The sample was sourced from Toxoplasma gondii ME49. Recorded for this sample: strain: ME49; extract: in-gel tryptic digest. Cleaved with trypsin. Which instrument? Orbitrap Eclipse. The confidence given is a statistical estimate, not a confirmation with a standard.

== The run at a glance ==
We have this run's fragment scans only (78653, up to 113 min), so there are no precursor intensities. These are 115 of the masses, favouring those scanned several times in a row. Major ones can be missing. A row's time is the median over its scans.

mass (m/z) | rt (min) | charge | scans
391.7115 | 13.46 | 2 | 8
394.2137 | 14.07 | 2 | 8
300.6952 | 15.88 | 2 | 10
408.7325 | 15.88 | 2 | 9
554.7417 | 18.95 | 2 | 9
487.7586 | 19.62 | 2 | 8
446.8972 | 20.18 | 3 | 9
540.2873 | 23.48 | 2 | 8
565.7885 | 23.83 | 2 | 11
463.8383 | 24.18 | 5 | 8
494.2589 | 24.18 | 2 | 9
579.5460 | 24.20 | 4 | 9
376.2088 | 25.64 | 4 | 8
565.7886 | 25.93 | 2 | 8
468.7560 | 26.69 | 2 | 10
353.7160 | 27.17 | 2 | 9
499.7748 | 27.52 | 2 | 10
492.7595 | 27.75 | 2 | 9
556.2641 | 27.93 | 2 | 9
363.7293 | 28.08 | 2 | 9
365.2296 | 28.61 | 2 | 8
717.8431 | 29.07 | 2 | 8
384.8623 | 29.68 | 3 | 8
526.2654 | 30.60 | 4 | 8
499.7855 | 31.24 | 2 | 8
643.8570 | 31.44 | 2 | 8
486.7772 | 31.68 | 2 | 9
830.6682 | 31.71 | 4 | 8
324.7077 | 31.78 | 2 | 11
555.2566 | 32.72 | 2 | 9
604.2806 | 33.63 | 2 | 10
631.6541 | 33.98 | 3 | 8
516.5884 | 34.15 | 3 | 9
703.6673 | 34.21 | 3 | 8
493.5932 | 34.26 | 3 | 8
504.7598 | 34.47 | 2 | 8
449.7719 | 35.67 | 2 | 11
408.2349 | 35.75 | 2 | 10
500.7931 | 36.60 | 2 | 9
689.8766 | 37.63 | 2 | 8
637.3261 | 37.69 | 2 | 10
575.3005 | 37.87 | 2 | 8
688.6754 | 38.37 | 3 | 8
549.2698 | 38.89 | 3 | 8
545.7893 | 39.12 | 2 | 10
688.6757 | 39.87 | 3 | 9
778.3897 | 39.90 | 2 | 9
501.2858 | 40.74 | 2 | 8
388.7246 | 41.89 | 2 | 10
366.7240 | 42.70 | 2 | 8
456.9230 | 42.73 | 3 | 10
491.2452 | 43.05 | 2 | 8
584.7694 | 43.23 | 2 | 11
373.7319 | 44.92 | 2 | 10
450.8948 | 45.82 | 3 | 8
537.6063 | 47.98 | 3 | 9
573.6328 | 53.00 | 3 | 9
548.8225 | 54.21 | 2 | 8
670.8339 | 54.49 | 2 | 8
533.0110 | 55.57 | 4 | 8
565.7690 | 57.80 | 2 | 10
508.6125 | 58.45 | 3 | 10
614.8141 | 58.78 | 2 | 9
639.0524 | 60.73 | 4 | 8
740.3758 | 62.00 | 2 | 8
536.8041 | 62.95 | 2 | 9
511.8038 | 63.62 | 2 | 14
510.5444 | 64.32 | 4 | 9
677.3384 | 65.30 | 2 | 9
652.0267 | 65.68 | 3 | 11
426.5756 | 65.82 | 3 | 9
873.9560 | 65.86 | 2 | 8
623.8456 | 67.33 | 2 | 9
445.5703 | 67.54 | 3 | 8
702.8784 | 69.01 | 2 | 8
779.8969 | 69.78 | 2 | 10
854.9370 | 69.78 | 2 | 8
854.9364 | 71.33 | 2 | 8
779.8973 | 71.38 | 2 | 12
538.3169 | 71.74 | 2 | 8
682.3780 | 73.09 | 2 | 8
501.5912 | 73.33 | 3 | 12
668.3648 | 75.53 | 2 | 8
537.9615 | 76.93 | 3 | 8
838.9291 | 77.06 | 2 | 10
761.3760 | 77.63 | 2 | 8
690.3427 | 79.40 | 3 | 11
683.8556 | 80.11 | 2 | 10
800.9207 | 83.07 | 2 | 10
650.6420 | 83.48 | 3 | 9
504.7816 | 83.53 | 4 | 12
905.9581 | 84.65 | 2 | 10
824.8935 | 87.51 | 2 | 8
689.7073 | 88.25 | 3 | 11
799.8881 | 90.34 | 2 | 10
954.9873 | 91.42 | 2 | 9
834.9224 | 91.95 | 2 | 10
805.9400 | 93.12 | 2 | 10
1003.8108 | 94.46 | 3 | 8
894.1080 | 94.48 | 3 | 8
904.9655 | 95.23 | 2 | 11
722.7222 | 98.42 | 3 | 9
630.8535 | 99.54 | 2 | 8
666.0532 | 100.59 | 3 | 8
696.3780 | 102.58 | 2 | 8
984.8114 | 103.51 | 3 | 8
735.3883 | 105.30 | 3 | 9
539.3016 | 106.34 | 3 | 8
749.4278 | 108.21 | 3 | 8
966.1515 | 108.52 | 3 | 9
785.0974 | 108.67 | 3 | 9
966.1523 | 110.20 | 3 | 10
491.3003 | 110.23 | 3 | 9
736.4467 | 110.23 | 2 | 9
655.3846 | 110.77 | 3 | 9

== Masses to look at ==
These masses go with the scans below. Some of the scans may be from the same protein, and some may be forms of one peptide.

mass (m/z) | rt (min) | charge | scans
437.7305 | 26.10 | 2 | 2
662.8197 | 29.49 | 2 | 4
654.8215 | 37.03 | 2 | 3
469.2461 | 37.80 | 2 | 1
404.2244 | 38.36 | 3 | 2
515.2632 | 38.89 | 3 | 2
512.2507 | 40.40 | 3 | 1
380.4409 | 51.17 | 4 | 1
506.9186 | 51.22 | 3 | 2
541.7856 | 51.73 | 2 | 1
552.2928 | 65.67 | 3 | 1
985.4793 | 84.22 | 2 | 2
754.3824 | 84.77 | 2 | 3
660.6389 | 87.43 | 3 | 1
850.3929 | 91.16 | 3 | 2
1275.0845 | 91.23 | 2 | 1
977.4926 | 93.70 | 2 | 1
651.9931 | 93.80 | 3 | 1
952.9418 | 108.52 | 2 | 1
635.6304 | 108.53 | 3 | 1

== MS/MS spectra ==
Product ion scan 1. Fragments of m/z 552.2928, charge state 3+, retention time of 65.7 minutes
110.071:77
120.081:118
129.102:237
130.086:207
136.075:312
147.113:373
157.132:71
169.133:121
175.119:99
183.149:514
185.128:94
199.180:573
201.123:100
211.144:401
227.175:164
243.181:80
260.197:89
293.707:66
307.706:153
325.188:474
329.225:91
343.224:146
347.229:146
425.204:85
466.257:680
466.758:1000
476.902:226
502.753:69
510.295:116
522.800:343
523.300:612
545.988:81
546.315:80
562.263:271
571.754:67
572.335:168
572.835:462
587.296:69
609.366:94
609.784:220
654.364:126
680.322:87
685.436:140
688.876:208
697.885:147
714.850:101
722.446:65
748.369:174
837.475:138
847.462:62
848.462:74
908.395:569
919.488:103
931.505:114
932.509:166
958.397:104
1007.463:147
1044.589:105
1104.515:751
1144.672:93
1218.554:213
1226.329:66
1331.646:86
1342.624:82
Putative IDs:
* LLPLNPVC(cam)SVHYDK (0.99)
From: DEAD/DEAH box helicase domain-containing protein (TGME49_294350, A0A125YTI6)
Fragment matches: imm. H at 110.071; y1-H2O at 129.102; y1-NH3 at 130.086; imm. Y at 136.075; y1 at 147.113; a2 at 199.180; b2 at 227.175; internal PLN at 325.188; y3 at 425.204; y12 3+ at 476.902; y4 at 562.263; y10 2+ at 609.784; internal PVC(cam)SVH at 680.322; y12 2+ at 714.850; y6 at 748.369; y7 at 908.395; y8 at 1007.463; y9 at 1104.515; y10 at 1218.554; y11 at 1331.646

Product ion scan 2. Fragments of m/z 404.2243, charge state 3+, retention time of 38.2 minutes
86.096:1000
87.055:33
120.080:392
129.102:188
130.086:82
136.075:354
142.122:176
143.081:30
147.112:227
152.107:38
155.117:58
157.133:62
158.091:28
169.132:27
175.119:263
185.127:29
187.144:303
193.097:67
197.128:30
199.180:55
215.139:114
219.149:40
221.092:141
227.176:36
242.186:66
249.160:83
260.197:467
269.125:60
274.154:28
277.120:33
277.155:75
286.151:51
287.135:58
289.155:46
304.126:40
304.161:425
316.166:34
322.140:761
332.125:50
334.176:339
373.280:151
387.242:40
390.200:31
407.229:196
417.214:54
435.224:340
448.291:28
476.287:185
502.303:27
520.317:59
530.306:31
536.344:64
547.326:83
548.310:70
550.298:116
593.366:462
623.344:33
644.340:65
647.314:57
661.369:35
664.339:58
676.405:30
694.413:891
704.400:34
Putative IDs:
* KYLAANFVER (0.99)
From: DEAD/DEAH box helicase domain-containing protein (TGME49_294350, A0A125YTI6)
Fragment matches: imm. L/I at 86.096; imm. N at 87.055; imm. F at 120.080; imm. Y at 136.075; y1-NH3 at 158.091; y1 at 175.119; b2-H2O at 274.154; y2-H2O at 286.151; y2-NH3 at 287.135; y2 at 304.161; b3-H2O at 387.242; a4 at 448.291; b4 at 476.287; b5 at 547.326; y4 at 550.298; b6-NH3 at 644.340; y5-NH3 at 647.314; b6 at 661.369; y5 at 664.339

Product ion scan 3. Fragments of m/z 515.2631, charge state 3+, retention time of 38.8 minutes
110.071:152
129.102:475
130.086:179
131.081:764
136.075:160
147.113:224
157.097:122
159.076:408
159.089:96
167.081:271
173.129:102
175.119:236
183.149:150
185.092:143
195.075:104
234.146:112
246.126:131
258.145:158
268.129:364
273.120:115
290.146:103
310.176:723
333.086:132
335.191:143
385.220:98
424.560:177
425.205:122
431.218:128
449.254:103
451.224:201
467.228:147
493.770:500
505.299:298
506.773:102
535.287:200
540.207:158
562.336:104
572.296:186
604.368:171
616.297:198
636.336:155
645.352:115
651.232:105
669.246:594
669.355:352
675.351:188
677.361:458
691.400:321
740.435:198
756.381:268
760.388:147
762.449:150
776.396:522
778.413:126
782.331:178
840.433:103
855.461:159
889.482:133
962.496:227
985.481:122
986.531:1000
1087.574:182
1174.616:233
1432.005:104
Putative IDs:
* SANPSTPITHIDYK (0.99)
From: DEAD/DEAH box helicase domain-containing protein (TGME49_294350, A0A125YTI6)
Fragment matches: imm. H at 110.071; y1-H2O at 129.102; y1-NH3 at 130.086; a2 at 131.081; imm. Y at 136.075; y1 at 147.113; internal PS-CO at 157.097; b2 at 159.076; internal PS-H2O at 167.081; internal PS at 185.092; b3 at 273.120; y2 at 310.176; y11 3+ at 424.560; y3 at 425.205; internal PITH at 449.254; internal THID at 467.228; y8 2+ at 493.770; y9-H2O 2+ at 535.287; internal PITHI at 562.336; y11 2+ at 636.336; y5 at 675.351; internal PITHID at 677.361; y6 at 776.396; y7 at 889.482; y8 at 986.531; y9 at 1087.574; y10 at 1174.616

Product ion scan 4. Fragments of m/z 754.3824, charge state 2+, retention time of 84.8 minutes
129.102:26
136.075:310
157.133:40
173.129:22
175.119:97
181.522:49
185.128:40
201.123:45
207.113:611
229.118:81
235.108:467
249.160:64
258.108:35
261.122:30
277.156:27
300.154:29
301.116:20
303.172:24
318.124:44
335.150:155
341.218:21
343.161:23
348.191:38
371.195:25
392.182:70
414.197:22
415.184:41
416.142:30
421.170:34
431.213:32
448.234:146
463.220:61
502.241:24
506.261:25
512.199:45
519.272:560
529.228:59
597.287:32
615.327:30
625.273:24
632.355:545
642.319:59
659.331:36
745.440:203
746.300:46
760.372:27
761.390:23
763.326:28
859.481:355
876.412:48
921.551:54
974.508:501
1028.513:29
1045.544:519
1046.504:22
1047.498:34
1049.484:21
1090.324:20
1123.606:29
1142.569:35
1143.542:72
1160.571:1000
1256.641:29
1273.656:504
Putative IDs:
* AYLDADNLIALC(cam)R (0.99)
From: DEAD/DEAH box helicase domain-containing protein (TGME49_294350, A0A125YTI6)
Fragment matches: imm. Y at 136.075; internal IA-CO at 157.133; y1 at 175.119; internal IA at 185.128; internal LD-CO at 201.123; a2 at 207.113; internal LD at 229.118; b2 at 235.108; internal YL-CO at 249.160; internal YL at 277.156; internal LDA at 300.154; internal ADN at 301.116; y2-NH3 at 318.124; y2 at 335.150; internal NLI at 341.218; internal DNL at 343.161; b3 at 348.191; internal YLD at 392.182; internal ADNL at 414.197; internal LDAD at 415.184; internal DADN at 416.142; y3 at 448.234; b4 at 463.220; y4-NH3 at 502.241; y4 at 519.272; y5-NH3 at 615.327; y5 at 632.355; y6 at 745.440; b7-NH3 at 746.300; b7 at 763.326; y7 at 859.481; b8 at 876.412; y8 at 974.508; y9-NH3 at 1028.513; y9 at 1045.544; y10-H2O at 1142.569; y10-NH3 at 1143.542; y10 at 1160.571; y11-NH3 at 1256.641; y11 at 1273.656

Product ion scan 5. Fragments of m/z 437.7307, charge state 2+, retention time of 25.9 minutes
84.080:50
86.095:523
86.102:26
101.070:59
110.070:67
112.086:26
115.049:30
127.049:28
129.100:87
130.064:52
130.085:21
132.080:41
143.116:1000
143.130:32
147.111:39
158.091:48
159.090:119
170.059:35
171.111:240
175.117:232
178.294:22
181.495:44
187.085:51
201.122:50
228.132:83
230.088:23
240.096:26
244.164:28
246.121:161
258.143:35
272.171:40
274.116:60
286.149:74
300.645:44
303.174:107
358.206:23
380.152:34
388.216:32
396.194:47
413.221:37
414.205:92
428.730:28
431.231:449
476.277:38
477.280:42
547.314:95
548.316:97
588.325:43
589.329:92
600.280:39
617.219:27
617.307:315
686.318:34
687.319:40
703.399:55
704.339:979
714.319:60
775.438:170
Putative IDs:
* GLSWQQR (0.99)
From: DEAD/DEAH box helicase domain-containing protein (TGME49_294350, A0A125YTI6)
Fragment matches: imm. L/I at 86.095; imm. Q at 101.070; imm. R-NH3 at 112.086; a2 at 143.116; y1-NH3 at 158.091; imm. W at 159.090; b2 at 171.111; y1 at 175.117; internal LS at 201.122; internal SW-CO at 246.121; b3 at 258.143; internal SW at 274.116; y2-NH3 at 286.149; y4-NH3 2+ at 300.645; y2 at 303.174; y3-H2O at 413.221; y3-NH3 at 414.205; y3 at 431.231; y4-NH3 at 600.280; y4 at 617.307; y5-NH3 at 687.319; y5 at 704.339
Further peaks fit a co-eluting peptide: VAGVATSLR, charge 2, m/z 437.26; its peaks: b3 at 228.132; y4 at 476.277; y5 at 547.314; y7 at 703.399

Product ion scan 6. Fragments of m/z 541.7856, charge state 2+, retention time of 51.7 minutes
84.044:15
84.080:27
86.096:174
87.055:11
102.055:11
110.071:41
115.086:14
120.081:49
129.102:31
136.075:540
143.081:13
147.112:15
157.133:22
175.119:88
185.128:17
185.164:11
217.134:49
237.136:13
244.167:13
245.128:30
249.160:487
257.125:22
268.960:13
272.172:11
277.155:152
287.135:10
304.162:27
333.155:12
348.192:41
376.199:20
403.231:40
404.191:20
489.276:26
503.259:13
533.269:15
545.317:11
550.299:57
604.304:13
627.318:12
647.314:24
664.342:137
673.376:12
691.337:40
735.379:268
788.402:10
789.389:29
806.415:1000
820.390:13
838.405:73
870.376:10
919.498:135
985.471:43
Compared with scan 2, the neutral mass is about 128.09 Da lighter. The peaks in common include scan 2's y1, y2, y4 and y5. Moved by the same mass: that scan's b4 to 348.192 (b3 here), b6 to 533.269 (b5 here).
Putative IDs:
* YLAANFVER (0.99)
From: DEAD/DEAH box helicase domain-containing protein (TGME49_294350, A0A125YTI6)
Fragment matches: imm. E-H2O at 84.044; imm. L/I at 86.096; imm. N at 87.055; imm. E at 102.055; internal AA-CO at 115.086; imm. F at 120.081; imm. Y at 136.075; internal AA at 143.081; internal LA-CO at 157.133; y1 at 175.119; internal LA at 185.128; a2 at 249.160; internal AAN at 257.125; b2 at 277.155; y2-NH3 at 287.135; y2 at 304.162; internal ANF at 333.155; b3 at 348.192; y3 at 403.231; internal AANF at 404.191; b5 at 533.269; y4 at 550.299; y5-NH3 at 647.314; y5 at 664.342; y6 at 735.379; y7-H2O at 788.402; y7-NH3 at 789.389; y7 at 806.415; y8 at 919.498

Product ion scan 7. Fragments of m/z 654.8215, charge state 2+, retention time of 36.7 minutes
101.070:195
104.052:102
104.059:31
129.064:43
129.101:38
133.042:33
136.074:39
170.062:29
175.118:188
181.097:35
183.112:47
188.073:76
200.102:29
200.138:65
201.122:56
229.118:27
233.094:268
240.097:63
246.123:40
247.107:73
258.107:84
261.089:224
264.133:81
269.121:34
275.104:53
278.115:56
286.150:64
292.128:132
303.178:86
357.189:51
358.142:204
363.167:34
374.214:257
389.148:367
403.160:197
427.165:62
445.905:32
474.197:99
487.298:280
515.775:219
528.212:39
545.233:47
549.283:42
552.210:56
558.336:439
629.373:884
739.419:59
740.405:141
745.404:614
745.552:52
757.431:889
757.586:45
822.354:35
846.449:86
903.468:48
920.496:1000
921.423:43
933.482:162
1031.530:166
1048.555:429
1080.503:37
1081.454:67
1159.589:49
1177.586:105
Putative IDs:
* MEQYQAALAQR (0.99)
From: DEAD/DEAH box helicase domain-containing protein (TGME49_294350, A0A125YTI6)
Fragment matches: imm. Q at 101.070; imm. M at 104.052; imm. Y at 136.074; y1 at 175.118; internal QA at 200.102; a2 at 233.094; internal EQ-H2O at 240.097; internal EQ at 258.107; b2 at 261.089; internal QY-CO at 264.133; y2-NH3 at 286.150; internal QY at 292.128; y2 at 303.178; y3-NH3 at 357.189; internal YQA at 363.167; y3 at 374.214; b3 at 389.148; y4 at 487.298; b4 at 552.210; y5 at 558.336; y6 at 629.373; y7-NH3 at 740.405; y7 at 757.431; b7 at 822.354; y8-NH3 at 903.468; y8 at 920.496; y9-NH3 at 1031.530; y9 at 1048.555; y10-H2O at 1159.589; y10 at 1177.586

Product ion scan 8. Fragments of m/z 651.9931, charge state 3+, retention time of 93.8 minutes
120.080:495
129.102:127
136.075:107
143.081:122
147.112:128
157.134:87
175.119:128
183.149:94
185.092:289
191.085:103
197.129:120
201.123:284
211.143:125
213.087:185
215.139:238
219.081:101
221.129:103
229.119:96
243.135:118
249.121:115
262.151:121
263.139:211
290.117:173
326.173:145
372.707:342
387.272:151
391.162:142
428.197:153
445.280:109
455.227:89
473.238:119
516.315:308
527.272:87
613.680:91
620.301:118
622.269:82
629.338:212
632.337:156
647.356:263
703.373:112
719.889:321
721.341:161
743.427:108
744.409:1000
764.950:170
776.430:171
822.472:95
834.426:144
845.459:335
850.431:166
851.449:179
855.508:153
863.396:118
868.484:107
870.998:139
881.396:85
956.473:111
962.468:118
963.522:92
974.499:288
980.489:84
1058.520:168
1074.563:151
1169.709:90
Putative IDs:
* ELTFFENVETPMAGAVAK (0.99)
From: DEAD/DEAH box helicase domain-containing protein (TGME49_294350, A0A125YTI6)
Fragment matches: imm. F at 120.080; y1-H2O at 129.102; y1 at 147.112; y2-NH3 at 201.123; a2 at 215.139; internal VE at 229.119; b2 at 243.135; b3-H2O at 326.173; y8 2+ at 372.707; internal FEN at 391.162; internal PMAGA at 428.197; y5 at 445.280; b4-H2O at 473.238; y6 at 516.315; y7 at 647.356; y8 at 744.409; y9 at 845.459; b7-H2O at 863.396; b7 at 881.396; b8-H2O at 962.468; y10 at 974.499

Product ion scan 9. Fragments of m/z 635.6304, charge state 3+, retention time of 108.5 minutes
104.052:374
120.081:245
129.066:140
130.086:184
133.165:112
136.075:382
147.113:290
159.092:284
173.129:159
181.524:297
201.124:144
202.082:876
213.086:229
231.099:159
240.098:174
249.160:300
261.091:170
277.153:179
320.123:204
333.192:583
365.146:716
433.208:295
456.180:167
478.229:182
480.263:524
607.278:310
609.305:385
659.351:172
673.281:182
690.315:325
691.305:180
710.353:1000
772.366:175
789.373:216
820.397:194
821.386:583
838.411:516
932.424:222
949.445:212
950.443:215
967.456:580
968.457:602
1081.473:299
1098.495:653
Putative IDs:
* SNYLETVMEQTEFWK (0.99)
From: DEAD/DEAH box helicase domain-containing protein (TGME49_294350, A0A125YTI6)
Fragment matches: imm. M at 104.052; imm. F at 120.081; y1-NH3 at 130.086; imm. Y at 136.075; y1 at 147.113; imm. W at 159.092; internal TV-CO at 173.129; internal TV at 201.124; b2 at 202.082; internal ET-H2O at 213.086; internal ET at 231.099; internal ME at 261.091; y2 at 333.192; b3 at 365.146; b4 at 478.229; y3 at 480.263; b5 at 607.278; y4 at 609.305; b6-H2O at 690.315; y5 at 710.353; b7-H2O at 789.373; y6-H2O at 820.397; y6-NH3 at 821.386; y6 at 838.411; y7-H2O at 949.445; y7-H2O isotope at 950.443; y7 at 967.456; y7 isotope at 968.457; y8-NH3 at 1081.473; y8 at 1098.495

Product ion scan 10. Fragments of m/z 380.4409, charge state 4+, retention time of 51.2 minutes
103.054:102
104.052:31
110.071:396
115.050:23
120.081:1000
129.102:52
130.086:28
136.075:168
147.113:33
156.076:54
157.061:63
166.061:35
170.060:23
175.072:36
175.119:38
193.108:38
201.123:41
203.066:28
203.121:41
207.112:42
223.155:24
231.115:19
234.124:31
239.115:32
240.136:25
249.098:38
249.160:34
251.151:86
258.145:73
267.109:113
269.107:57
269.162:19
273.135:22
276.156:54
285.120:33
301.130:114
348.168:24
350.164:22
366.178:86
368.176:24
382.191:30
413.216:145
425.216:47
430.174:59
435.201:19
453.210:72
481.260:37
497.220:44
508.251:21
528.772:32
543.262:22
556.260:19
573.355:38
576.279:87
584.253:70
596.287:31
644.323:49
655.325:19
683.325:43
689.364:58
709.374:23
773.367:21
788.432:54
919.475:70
Putative IDs:
* FSDLHMVLYHEK (0.99)
From: DEAD/DEAH box helicase domain-containing protein (TGME49_294350, A0A125YTI6)
Fragment matches: imm. M at 104.052; imm. H at 110.071; imm. F at 120.081; y1-H2O at 129.102; y1-NH3 at 130.086; imm. Y at 136.075; y1 at 147.113; internal SD-CO at 175.072; internal SD at 203.066; internal MV-CO at 203.121; y3 2+ at 207.112; internal LH-CO at 223.155; internal MV at 231.115; internal HE-CO at 239.115; internal HE-H2O at 249.098; internal LH at 251.151; y2-H2O at 258.145; internal HE at 267.109; internal HM at 269.107; internal YH-CO at 273.135; y2 at 276.156; internal YH at 301.130; internal DLH at 366.178; internal HMV at 368.176; internal LHM at 382.191; y3 at 413.216; internal YHE at 430.174; internal SDLH at 453.210; internal LHMV at 481.260; internal DLHM at 497.220; y8 2+ at 528.772; internal LYHE at 543.262; y4 at 576.279; y5 at 689.364; y6 at 788.432; y7 at 919.475

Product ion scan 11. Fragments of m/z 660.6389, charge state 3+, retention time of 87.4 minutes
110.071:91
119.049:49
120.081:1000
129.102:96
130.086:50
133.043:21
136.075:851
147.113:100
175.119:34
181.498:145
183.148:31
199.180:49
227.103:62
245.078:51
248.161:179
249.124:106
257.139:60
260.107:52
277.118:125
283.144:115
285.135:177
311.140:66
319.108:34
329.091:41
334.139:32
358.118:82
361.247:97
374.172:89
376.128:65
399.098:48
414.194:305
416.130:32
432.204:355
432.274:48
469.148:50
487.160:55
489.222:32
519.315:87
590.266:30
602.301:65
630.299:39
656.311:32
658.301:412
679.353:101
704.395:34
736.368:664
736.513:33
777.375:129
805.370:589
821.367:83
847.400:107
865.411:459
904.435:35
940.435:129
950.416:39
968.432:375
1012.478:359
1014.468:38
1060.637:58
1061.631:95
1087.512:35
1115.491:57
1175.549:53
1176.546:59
Putative IDs:
* HFFPEFYFEGC(cam)SAITK (0.99)
From: DEAD/DEAH box helicase domain-containing protein (TGME49_294350, A0A125YTI6)
Fragment matches: imm. H at 110.071; imm. F at 120.081; y1-H2O at 129.102; y1-NH3 at 130.086; imm. C(cam) at 133.043; imm. Y at 136.075; y1 at 147.113; internal PE at 227.103; y2 at 248.161; internal EF-CO at 249.124; a2 at 257.139; internal EF at 277.118; internal FY-CO at 283.144; b2 at 285.135; internal FY at 311.140; internal C(cam)SA at 319.108; internal FEG at 334.139; y3 at 361.247; internal FPE at 374.172; internal GC(cam)SA at 376.128; b3-H2O at 414.194; b3 at 432.204; y5 at 519.315; b5 at 658.301; y7 at 736.368; a6 at 777.375; b6 at 805.370; y8-H2O at 847.400; y8 at 865.411; a7 at 940.435; b7-H2O at 950.416; b7 at 968.432; y9 at 1012.478; y10 at 1175.549; y10 isotope at 1176.546

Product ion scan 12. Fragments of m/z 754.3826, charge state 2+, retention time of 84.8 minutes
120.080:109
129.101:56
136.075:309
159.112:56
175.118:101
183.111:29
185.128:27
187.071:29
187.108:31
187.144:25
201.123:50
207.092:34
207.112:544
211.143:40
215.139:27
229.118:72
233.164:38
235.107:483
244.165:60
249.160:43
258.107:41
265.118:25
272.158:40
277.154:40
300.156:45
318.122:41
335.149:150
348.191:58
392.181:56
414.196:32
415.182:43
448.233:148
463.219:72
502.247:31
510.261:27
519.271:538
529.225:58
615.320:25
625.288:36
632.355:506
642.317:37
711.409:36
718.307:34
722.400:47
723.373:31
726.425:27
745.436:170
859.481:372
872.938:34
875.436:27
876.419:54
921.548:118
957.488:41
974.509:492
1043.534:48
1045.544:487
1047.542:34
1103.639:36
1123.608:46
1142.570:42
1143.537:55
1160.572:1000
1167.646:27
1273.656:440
The same precursor as scan 4 and at about the same time. The peaks in common include scan 4's y4, y5, y6, y7, y8, y9, y10 and y11.
Putative IDs:
* AYLDADNLIALC(cam)R (0.99)
From: DEAD/DEAH box helicase domain-containing protein (TGME49_294350, A0A125YTI6)
Fragment matches: imm. Y at 136.075; y1 at 175.118; internal IA at 185.128; internal DA at 187.071; internal LD-CO at 201.123; a2 at 207.112; internal LD at 229.118; b2 at 235.107; internal YL-CO at 249.160; internal YL at 277.154; internal LDA at 300.156; y2-NH3 at 318.122; y2 at 335.149; b3 at 348.191; internal YLD at 392.181; internal ADNL at 414.196; internal LDAD at 415.182; y3 at 448.233; b4 at 463.219; y4-NH3 at 502.247; y4 at 519.271; y5 at 632.355; y6 at 745.436; y7 at 859.481; y8-NH3 at 957.488; y8 at 974.509; y9 at 1045.544; y10-H2O at 1142.570; y10-NH3 at 1143.537; y10 at 1160.572; y11 at 1273.656

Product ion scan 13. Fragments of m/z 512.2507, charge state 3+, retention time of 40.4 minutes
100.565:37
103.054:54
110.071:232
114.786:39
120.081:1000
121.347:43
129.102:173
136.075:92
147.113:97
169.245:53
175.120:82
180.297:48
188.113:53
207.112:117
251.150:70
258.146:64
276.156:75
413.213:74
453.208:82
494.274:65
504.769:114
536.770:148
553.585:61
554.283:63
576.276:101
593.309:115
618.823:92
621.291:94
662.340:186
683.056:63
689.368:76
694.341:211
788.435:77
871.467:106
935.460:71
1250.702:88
Compared with scan 10, this peptide measures about 16.00 Da heavier. Shared peaks include that scan's y1, y2, y3, y3 2+, y4, y5 and y6. Shifted by that mass, divided by the ion's charge: scan 10's y7 to 935.460, y8 2+ to 536.770.
Putative IDs:
* FSDLHM(ox)VLYHEK (0.99)
From: DEAD/DEAH box helicase domain-containing protein (TGME49_294350, A0A125YTI6)
Fragment matches: imm. H at 110.071; imm. F at 120.081; y1-H2O at 129.102; imm. Y at 136.075; y1 at 147.113; y3 2+ at 207.112; internal LH at 251.150; y2-H2O at 258.146; y2 at 276.156; y3 at 413.213; internal SDLH at 453.208; y8-CH4SO 2+ at 504.769; y8 2+ at 536.770; y4 at 576.276; y9 2+ at 593.309; b10-H2O 2+ at 621.291; y11-CH4SO 2+ at 662.340; y5 at 689.368; y11 2+ at 694.341; y6 at 788.435; y7-CH4SO at 871.467; y7 at 935.460

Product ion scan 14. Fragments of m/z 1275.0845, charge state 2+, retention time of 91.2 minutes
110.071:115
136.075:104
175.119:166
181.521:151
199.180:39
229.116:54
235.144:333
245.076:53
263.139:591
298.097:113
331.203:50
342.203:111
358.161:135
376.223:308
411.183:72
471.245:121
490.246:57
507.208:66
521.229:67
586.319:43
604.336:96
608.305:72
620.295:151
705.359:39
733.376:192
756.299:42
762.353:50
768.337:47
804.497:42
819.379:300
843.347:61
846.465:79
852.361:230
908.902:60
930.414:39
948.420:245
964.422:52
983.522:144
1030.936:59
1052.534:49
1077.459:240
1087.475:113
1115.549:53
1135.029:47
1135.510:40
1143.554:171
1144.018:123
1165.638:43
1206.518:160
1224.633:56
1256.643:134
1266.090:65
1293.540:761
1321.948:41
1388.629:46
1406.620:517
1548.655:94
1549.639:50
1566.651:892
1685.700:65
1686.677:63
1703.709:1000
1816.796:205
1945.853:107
Putative IDs:
* YVILDEIHC(cam)ISEEEGGSQWER (0.99)
From: DEAD/DEAH box helicase domain-containing protein (TGME49_294350, A0A125YTI6)
Fragment matches: imm. H at 110.071; imm. Y at 136.075; y1 at 175.119; a2 at 235.144; internal DE at 245.076; b2 at 263.139; internal HC(cam) at 298.097; internal ILD at 342.203; internal LDE at 358.161; b3 at 376.223; internal IHC(cam) at 411.183; internal ILDE at 471.245; y3 at 490.246; b5-H2O at 586.319; b5 at 604.336; b6 at 733.376; y6 at 762.353; y7 at 819.379; y14-H2O 2+ at 843.347; b7 at 846.465; y14 2+ at 852.361; y15 2+ at 908.902; y8-H2O at 930.414; y8 at 948.420; y16-H2O 2+ at 964.422; b8 at 983.522; y17 2+ at 1030.936; y9 at 1077.459; y18 2+ at 1087.475; y19-H2O 2+ at 1135.029; y19-NH3 2+ at 1135.510; b9 at 1143.554; y19 2+ at 1144.018; y10 at 1206.518; b10 at 1256.643; prec-H2O 2+ at 1266.090; y11 at 1293.540; y12-H2O at 1388.629; y12 at 1406.620; y13-H2O at 1548.655; y13-NH3 at 1549.639; y13 at 1566.651; y14-H2O at 1685.700; y14-NH3 at 1686.677; y14 at 1703.709; y15 at 1816.796; y16 at 1945.853

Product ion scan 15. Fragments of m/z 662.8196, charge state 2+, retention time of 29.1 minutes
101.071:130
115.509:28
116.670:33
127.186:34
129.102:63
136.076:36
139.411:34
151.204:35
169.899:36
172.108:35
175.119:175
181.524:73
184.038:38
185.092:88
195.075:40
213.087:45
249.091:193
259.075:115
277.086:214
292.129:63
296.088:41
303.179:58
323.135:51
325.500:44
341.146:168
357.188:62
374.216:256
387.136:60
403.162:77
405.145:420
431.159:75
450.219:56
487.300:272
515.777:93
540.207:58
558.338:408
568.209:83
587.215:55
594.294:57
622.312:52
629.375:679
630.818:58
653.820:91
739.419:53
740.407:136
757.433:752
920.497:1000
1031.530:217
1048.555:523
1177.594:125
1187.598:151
Relative to scan 7, this peptide measures about 16.00 Da heavier. Shared peaks include that scan's y3, y4, y5, y6, y7, y8, y9 and y10. Shifted by that mass: that scan's b2 to 277.086, b3 to 405.145, b4 to 568.209.
Putative IDs:
* M(ox)EQYQAALAQR (0.99)
From: DEAD/DEAH box helicase domain-containing protein (TGME49_294350, A0A125YTI6)
Fragment matches: imm. Q at 101.071; imm. Y at 136.076; y1 at 175.119; b2-CH4SO at 213.087; a2 at 249.091; b2-H2O at 259.075; b2 at 277.086; internal QY at 292.129; y2 at 303.179; b3-CH4SO at 341.146; y3-NH3 at 357.188; y3 at 374.216; b3-H2O at 387.136; b3 at 405.145; y4 at 487.300; y5 at 558.338; b4 at 568.209; y6 at 629.375; prec-CH4SO 2+ at 630.818; prec-H2O 2+ at 653.820; y7-NH3 at 740.407; y7 at 757.433; y8 at 920.497; y9-NH3 at 1031.530; y9 at 1048.555; y10 at 1177.594

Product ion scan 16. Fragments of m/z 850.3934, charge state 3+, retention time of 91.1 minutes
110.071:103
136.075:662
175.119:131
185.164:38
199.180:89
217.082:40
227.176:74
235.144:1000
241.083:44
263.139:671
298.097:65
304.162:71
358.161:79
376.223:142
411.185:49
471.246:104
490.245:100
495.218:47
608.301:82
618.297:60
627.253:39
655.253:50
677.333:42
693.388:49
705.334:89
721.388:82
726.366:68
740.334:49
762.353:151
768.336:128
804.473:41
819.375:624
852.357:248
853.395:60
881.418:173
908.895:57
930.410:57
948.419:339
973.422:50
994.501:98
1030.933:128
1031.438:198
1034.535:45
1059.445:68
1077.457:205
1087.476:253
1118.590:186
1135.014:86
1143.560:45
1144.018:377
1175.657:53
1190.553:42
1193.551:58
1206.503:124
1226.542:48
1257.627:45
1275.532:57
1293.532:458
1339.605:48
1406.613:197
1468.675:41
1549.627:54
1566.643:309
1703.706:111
The same neutral mass as scan 14, at another charge and at about the same time. Recurring here: scan 14's y12, y13, y14, y14 2+, y15 2+, y17 2+, y18 2+ and y19 2+.
Putative IDs:
* YVILDEIHC(cam)ISEEEGGSQWER (0.99)
From: DEAD/DEAH box helicase domain-containing protein (TGME49_294350, A0A125YTI6)
Fragment matches: imm. H at 110.071; imm. Y at 136.075; y1 at 175.119; internal IL-CO at 199.180; internal SE at 217.082; internal IL at 227.176; a2 at 235.144; b2 at 263.139; internal HC(cam) at 298.097; y2 at 304.162; internal LDE at 358.161; b3 at 376.223; internal ILDE at 471.246; y3 at 490.245; internal DEIH at 495.218; y4 at 618.297; y5 at 705.334; y6 at 762.353; y7 at 819.375; y14 2+ at 852.357; y15 2+ at 908.895; y8-H2O at 930.410; y8 at 948.419; y16 2+ at 973.422; y17 2+ at 1030.933; y17 2+ isotope at 1031.438; y9-H2O at 1059.445; y9 at 1077.457; y18 2+ at 1087.476; y19-H2O 2+ at 1135.014; b9 at 1143.560; y19 2+ at 1144.018; y20 2+ at 1193.551; y10 at 1206.503; y11-H2O at 1275.532; y11 at 1293.532; y12 at 1406.613; y13-NH3 at 1549.627; y13 at 1566.643; y14 at 1703.706

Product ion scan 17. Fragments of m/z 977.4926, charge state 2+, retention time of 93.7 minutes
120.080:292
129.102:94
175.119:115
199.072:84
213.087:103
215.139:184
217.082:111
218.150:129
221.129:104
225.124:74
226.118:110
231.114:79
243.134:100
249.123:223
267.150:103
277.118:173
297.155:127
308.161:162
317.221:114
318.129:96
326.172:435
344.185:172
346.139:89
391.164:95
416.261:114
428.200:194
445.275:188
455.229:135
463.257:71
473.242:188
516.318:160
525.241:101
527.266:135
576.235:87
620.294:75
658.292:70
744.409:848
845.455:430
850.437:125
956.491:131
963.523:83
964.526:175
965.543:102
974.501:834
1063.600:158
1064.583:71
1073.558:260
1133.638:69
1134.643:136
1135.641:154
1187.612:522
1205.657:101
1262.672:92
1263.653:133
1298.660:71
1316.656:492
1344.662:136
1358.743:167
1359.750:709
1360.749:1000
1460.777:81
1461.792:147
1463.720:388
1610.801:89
The same neutral mass as scan 8, at another charge and at about the same time. Shared peaks include that scan's b2, y5, y6, y8, y9 and y10.
Putative IDs:
* ELTFFENVETPMAGAVAK (0.90)
From: DEAD/DEAH box helicase domain-containing protein (TGME49_294350, A0A125YTI6)
Fragment matches: imm. F at 120.080; y1-H2O at 129.102; a2 at 215.139; y2 at 218.150; internal TF-CO at 221.129; b2-H2O at 225.124; internal TF-H2O at 231.114; b2 at 243.134; internal TF at 249.123; y3 at 317.221; b3-H2O at 326.172; b3 at 344.185; internal FEN at 391.164; internal PMAGA at 428.200; y5 at 445.275; b4-H2O at 473.242; y6 at 516.318; internal PMAGAV at 527.266; y8 at 744.409; y9 at 845.455; y10-H2O at 956.491; y10 at 974.501; y11 at 1073.558; y12 at 1187.612; y13-H2O at 1298.660; y13 at 1316.656; y14 at 1463.720; y15 at 1610.801
Further peaks fit a co-eluting peptide: EFSETPGAAVLFATDVAAR, charge 2, m/z 976.49; its peaks: y1 at 175.119; b2 at 277.118; y4 at 416.261; y9 at 963.523; y11 at 1133.638; y14 at 1358.743

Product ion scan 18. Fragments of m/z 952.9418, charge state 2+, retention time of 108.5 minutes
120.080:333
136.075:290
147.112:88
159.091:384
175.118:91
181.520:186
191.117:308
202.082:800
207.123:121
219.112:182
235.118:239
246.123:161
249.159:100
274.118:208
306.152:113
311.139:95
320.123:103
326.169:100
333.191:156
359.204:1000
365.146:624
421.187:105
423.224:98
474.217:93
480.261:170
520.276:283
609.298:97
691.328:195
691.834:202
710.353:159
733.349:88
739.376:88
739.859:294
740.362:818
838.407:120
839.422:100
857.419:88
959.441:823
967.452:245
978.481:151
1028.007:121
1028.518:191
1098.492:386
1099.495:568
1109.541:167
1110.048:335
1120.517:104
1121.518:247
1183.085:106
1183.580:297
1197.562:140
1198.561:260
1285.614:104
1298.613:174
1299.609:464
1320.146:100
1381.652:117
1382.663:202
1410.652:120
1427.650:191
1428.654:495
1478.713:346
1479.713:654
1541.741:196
Same neutral mass as scan 9, in a different charge state and at about the same time. Recurring here: scan 9's y1, y2, y3, y4, y5, y6, y7 and y8.
Putative IDs:
* SNYLETVMEQTEFWK (0.99)
From: DEAD/DEAH box helicase domain-containing protein (TGME49_294350, A0A125YTI6)
Fragment matches: imm. F at 120.080; imm. Y at 136.075; y1 at 147.112; imm. W at 159.091; b2 at 202.082; y2 at 333.191; b3 at 365.146; y3 at 480.261; y4 at 609.298; y5 at 710.353; y6 at 838.407; y7 at 967.452; y8 at 1098.492; y9 at 1197.562; y10 at 1298.613; y11 at 1427.650
Further peaks fit a co-eluting peptide: AFSWFYVLEPHPPPIDPETSADPSR, charge 3, m/z 952.46; its peaks: y1 at 175.118; b2 at 219.112; y3 at 359.204; y7 at 733.349; y9 at 959.441; y13 at 1381.652; y14 at 1478.713

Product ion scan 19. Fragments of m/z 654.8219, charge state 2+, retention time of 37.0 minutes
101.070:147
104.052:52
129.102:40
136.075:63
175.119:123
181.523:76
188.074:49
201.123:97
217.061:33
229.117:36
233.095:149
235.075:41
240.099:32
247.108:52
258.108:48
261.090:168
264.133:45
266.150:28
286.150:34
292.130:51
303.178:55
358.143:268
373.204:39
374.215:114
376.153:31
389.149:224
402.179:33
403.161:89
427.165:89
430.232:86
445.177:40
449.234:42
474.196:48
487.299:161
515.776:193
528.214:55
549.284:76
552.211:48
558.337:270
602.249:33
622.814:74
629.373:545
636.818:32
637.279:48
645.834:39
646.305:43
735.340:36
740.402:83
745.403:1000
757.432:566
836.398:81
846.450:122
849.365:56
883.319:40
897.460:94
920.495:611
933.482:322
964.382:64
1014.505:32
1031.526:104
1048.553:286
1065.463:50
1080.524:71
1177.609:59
Same precursor as scan 7 and at about the same time. The peaks in common include scan 7's y2, y3, y4, y5, y6, y7, y8 and y9.
Putative IDs:
* MEQYQAALAQR (0.99)
From: DEAD/DEAH box helicase domain-containing protein (TGME49_294350, A0A125YTI6)
Fragment matches: imm. Q at 101.070; imm. M at 104.052; imm. Y at 136.075; y1 at 175.119; a2 at 233.095; internal EQ-H2O at 240.099; internal EQ at 258.108; b2 at 261.090; internal QY-CO at 264.133; y2-NH3 at 286.150; internal QY at 292.130; y2 at 303.178; y3 at 374.215; b3 at 389.149; y4 at 487.299; b4 at 552.211; y5 at 558.337; y6 at 629.373; prec-NH3 2+ at 646.305; y7-NH3 at 740.402; y7 at 757.432; y8 at 920.495; y9-NH3 at 1031.526; y9 at 1048.553

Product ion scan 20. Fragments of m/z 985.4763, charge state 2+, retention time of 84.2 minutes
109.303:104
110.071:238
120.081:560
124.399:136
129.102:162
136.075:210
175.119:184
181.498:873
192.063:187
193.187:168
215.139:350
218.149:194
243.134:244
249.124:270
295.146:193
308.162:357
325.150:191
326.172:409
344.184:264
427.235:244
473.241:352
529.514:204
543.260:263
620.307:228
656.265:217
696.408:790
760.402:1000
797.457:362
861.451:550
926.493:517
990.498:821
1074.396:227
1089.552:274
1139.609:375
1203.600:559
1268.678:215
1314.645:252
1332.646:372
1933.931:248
Compared with scan 17, this peptide measures about 15.97 Da heavier. Recurring here: scan 17's b2, b3 and y2. Shifted by that mass: scan 17's y12 to 1203.600, y13 to 1332.646.
Putative IDs:
* ELTFFENVETPM(ox)AGAVAK (0.90)
From: DEAD/DEAH box helicase domain-containing protein (TGME49_294350, A0A125YTI6)
Fragment matches: imm. F at 120.081; y1-H2O at 129.102; a2 at 215.139; y2 at 218.149; b2 at 243.134; internal TF at 249.124; internal FF at 295.146; b3-H2O at 326.172; b3 at 344.184; b4-H2O at 473.241; internal PM(ox)AGAV at 543.260; b5-H2O at 620.307; y8-CH4SO at 696.408; y8 at 760.402; y9-CH4SO at 797.457; y9 at 861.451; y10-CH4SO at 926.493; y10 at 990.498; y11 at 1089.552; y12-CH4SO at 1139.609; y12 at 1203.600; y13-H2O at 1314.645; y13 at 1332.646

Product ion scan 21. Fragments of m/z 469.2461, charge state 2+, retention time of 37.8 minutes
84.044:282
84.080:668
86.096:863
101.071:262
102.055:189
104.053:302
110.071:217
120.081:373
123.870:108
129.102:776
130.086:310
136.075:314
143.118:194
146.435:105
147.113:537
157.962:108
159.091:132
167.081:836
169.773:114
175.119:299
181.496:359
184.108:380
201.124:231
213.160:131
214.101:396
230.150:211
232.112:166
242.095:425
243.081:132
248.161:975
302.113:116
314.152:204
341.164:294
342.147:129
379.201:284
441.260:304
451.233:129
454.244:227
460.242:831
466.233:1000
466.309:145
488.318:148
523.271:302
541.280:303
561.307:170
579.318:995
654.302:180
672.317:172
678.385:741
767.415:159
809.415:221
Putative IDs:
* QMVLSMTK (0.99)
From: DEAD/DEAH box helicase domain-containing protein (TGME49_294350, A0A125YTI6)
Fragment matches: imm. Q-NH3 at 84.044; imm. K-NH3 at 84.080; imm. L/I at 86.096; a1 at 101.071; imm. M at 104.053; y1-H2O at 129.102; y1-NH3 at 130.086; y1 at 147.113; internal LS at 201.124; internal VL at 213.160; y2-H2O at 230.150; a2 at 232.112; b2-H2O at 242.095; b2-NH3 at 243.081; y2 at 248.161; b3-H2O at 341.164; b3-NH3 at 342.147; y3 at 379.201; b4-H2O at 454.244; prec-H2O 2+ at 460.242; y4 at 466.233; b5-H2O at 541.280; y5-H2O at 561.307; y5 at 579.318; b6-H2O at 672.317; y6 at 678.385

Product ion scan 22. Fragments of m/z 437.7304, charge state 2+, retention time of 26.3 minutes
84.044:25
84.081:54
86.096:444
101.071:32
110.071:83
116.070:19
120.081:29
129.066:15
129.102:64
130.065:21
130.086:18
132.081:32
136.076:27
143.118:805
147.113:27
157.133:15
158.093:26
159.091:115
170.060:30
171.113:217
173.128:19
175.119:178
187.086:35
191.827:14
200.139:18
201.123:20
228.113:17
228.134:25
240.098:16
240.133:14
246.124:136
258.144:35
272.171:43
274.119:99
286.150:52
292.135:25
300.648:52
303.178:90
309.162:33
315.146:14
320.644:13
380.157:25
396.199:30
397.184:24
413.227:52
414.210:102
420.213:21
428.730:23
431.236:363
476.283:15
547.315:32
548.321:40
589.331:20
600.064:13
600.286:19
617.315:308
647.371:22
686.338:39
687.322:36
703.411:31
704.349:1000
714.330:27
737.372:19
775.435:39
Same precursor as scan 5 and at about the same time. The peaks in common include scan 5's b2, b3, y1, y2, y3, y4 and y5.
Putative IDs:
* GLSWQQR (0.99)
From: DEAD/DEAH box helicase domain-containing protein (TGME49_294350, A0A125YTI6)
Fragment matches: imm. Q-NH3 at 84.044; imm. L/I at 86.096; imm. Q at 101.071; a2 at 143.118; y1-NH3 at 158.093; imm. W at 159.091; b2 at 171.113; internal LS-CO at 173.128; y1 at 175.119; internal LS at 201.123; b3-H2O at 240.133; internal SW-CO at 246.124; b3 at 258.144; internal SW at 274.119; y2-NH3 at 286.150; y4-NH3 2+ at 300.648; y2 at 303.178; y4 2+ at 309.162; internal WQ at 315.146; y3-H2O at 413.227; y3-NH3 at 414.210; y3 at 431.236; y4-NH3 at 600.286; y4 at 617.315; y5-H2O at 686.338; y5-NH3 at 687.322; y5 at 704.349

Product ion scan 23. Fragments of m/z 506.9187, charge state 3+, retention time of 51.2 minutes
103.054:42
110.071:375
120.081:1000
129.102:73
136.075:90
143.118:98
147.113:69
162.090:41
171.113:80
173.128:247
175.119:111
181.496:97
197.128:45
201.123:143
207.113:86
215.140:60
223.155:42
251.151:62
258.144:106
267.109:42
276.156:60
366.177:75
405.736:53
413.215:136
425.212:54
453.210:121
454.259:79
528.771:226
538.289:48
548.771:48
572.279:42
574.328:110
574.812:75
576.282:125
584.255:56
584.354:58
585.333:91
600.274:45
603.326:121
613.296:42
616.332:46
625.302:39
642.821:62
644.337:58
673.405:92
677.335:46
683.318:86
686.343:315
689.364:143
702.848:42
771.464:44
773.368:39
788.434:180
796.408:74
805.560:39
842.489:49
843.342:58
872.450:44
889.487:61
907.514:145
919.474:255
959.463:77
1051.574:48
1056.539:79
The same neutral mass as scan 10, at another charge and at about the same time. Recurring here: that scan's y2, y3, y3 2+, y4, y5, y6, y7 and y8 2+.
Putative IDs:
* FSDLHMVLYHEK (0.99)
From: DEAD/DEAH box helicase domain-containing protein (TGME49_294350, A0A125YTI6)
Fragment matches: imm. H at 110.071; imm. F at 120.081; y1-H2O at 129.102; imm. Y at 136.075; y1 at 147.113; y3 2+ at 207.113; internal LH-CO at 223.155; internal LH at 251.151; y2-H2O at 258.144; internal HE at 267.109; y2 at 276.156; internal DLH at 366.177; y3 at 413.215; internal SDLH at 453.210; y8 2+ at 528.771; y4 at 576.282; b5 at 600.274; b10-H2O 2+ at 613.296; y10 2+ at 642.821; y11-H2O 2+ at 677.335; y11 2+ at 686.343; y5 at 689.364; y6 at 788.434; y7 at 919.474; y8 at 1056.539

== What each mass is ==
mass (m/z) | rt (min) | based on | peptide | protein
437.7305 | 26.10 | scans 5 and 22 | GLSWQQR | DEAD/DEAH box helicase domain-containing protein (A0A125YTI6)
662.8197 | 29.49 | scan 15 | M(ox)EQYQAALAQR | DEAD/DEAH box helicase domain-containing protein (A0A125YTI6)
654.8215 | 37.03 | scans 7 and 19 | MEQYQAALAQR | DEAD/DEAH box helicase domain-containing protein (A0A125YTI6)
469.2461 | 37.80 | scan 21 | QMVLSMTK | DEAD/DEAH box helicase domain-containing protein (A0A125YTI6)
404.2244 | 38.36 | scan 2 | KYLAANFVER | DEAD/DEAH box helicase domain-containing protein (A0A125YTI6)
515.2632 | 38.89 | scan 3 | SANPSTPITHIDYK | DEAD/DEAH box helicase domain-containing protein (A0A125YTI6)
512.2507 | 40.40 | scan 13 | FSDLHM(ox)VLYHEK | DEAD/DEAH box helicase domain-containing protein (A0A125YTI6)
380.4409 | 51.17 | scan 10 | FSDLHMVLYHEK | DEAD/DEAH box helicase domain-containing protein (A0A125YTI6)
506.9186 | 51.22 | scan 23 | FSDLHMVLYHEK | DEAD/DEAH box helicase domain-containing protein (A0A125YTI6)
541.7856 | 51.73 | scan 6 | YLAANFVER | DEAD/DEAH box helicase domain-containing protein (A0A125YTI6)
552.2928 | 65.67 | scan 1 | LLPLNPVC(cam)SVHYDK | DEAD/DEAH box helicase domain-containing protein (A0A125YTI6)
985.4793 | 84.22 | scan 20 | ELTFFENVETPM(ox)AGAVAK | DEAD/DEAH box helicase domain-containing protein (A0A125YTI6)
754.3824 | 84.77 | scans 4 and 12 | AYLDADNLIALC(cam)R | DEAD/DEAH box helicase domain-containing protein (A0A125YTI6)
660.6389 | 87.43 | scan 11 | HFFPEFYFEGC(cam)SAITK | DEAD/DEAH box helicase domain-containing protein (A0A125YTI6)
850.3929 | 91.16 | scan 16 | YVILDEIHC(cam)ISEEEGGSQWER | DEAD/DEAH box helicase domain-containing protein (A0A125YTI6)
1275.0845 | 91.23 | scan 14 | YVILDEIHC(cam)ISEEEGGSQWER | DEAD/DEAH box helicase domain-containing protein (A0A125YTI6)
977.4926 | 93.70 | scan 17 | ELTFFENVETPMAGAVAK | DEAD/DEAH box helicase domain-containing protein (A0A125YTI6)
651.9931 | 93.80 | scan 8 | ELTFFENVETPMAGAVAK | DEAD/DEAH box helicase domain-containing protein (A0A125YTI6)
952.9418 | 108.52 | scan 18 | SNYLETVMEQTEFWK | DEAD/DEAH box helicase domain-containing protein (A0A125YTI6)
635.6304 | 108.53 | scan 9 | SNYLETVMEQTEFWK | DEAD/DEAH box helicase domain-containing protein (A0A125YTI6)

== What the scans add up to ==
- Scans 1, 2, 3, 4, 5, 6, 7, 8, 9, 10, 11, 12, 13, 14, 15, 16, 17, 18, 19, 20, 21, 22 and 23: 13 peptides of DEAD/DEAH box helicase domain-containing protein (TGME49_294350, A0A125YTI6). These scans cover residues 1440-1449, 1486-1506, 1534-1547, 1550-1561, 1563-1576, 1613-1628, 1674-1691, 1716-1743, 1765-1772, 1800-1810 and 1818-1824 of its 2434 residues.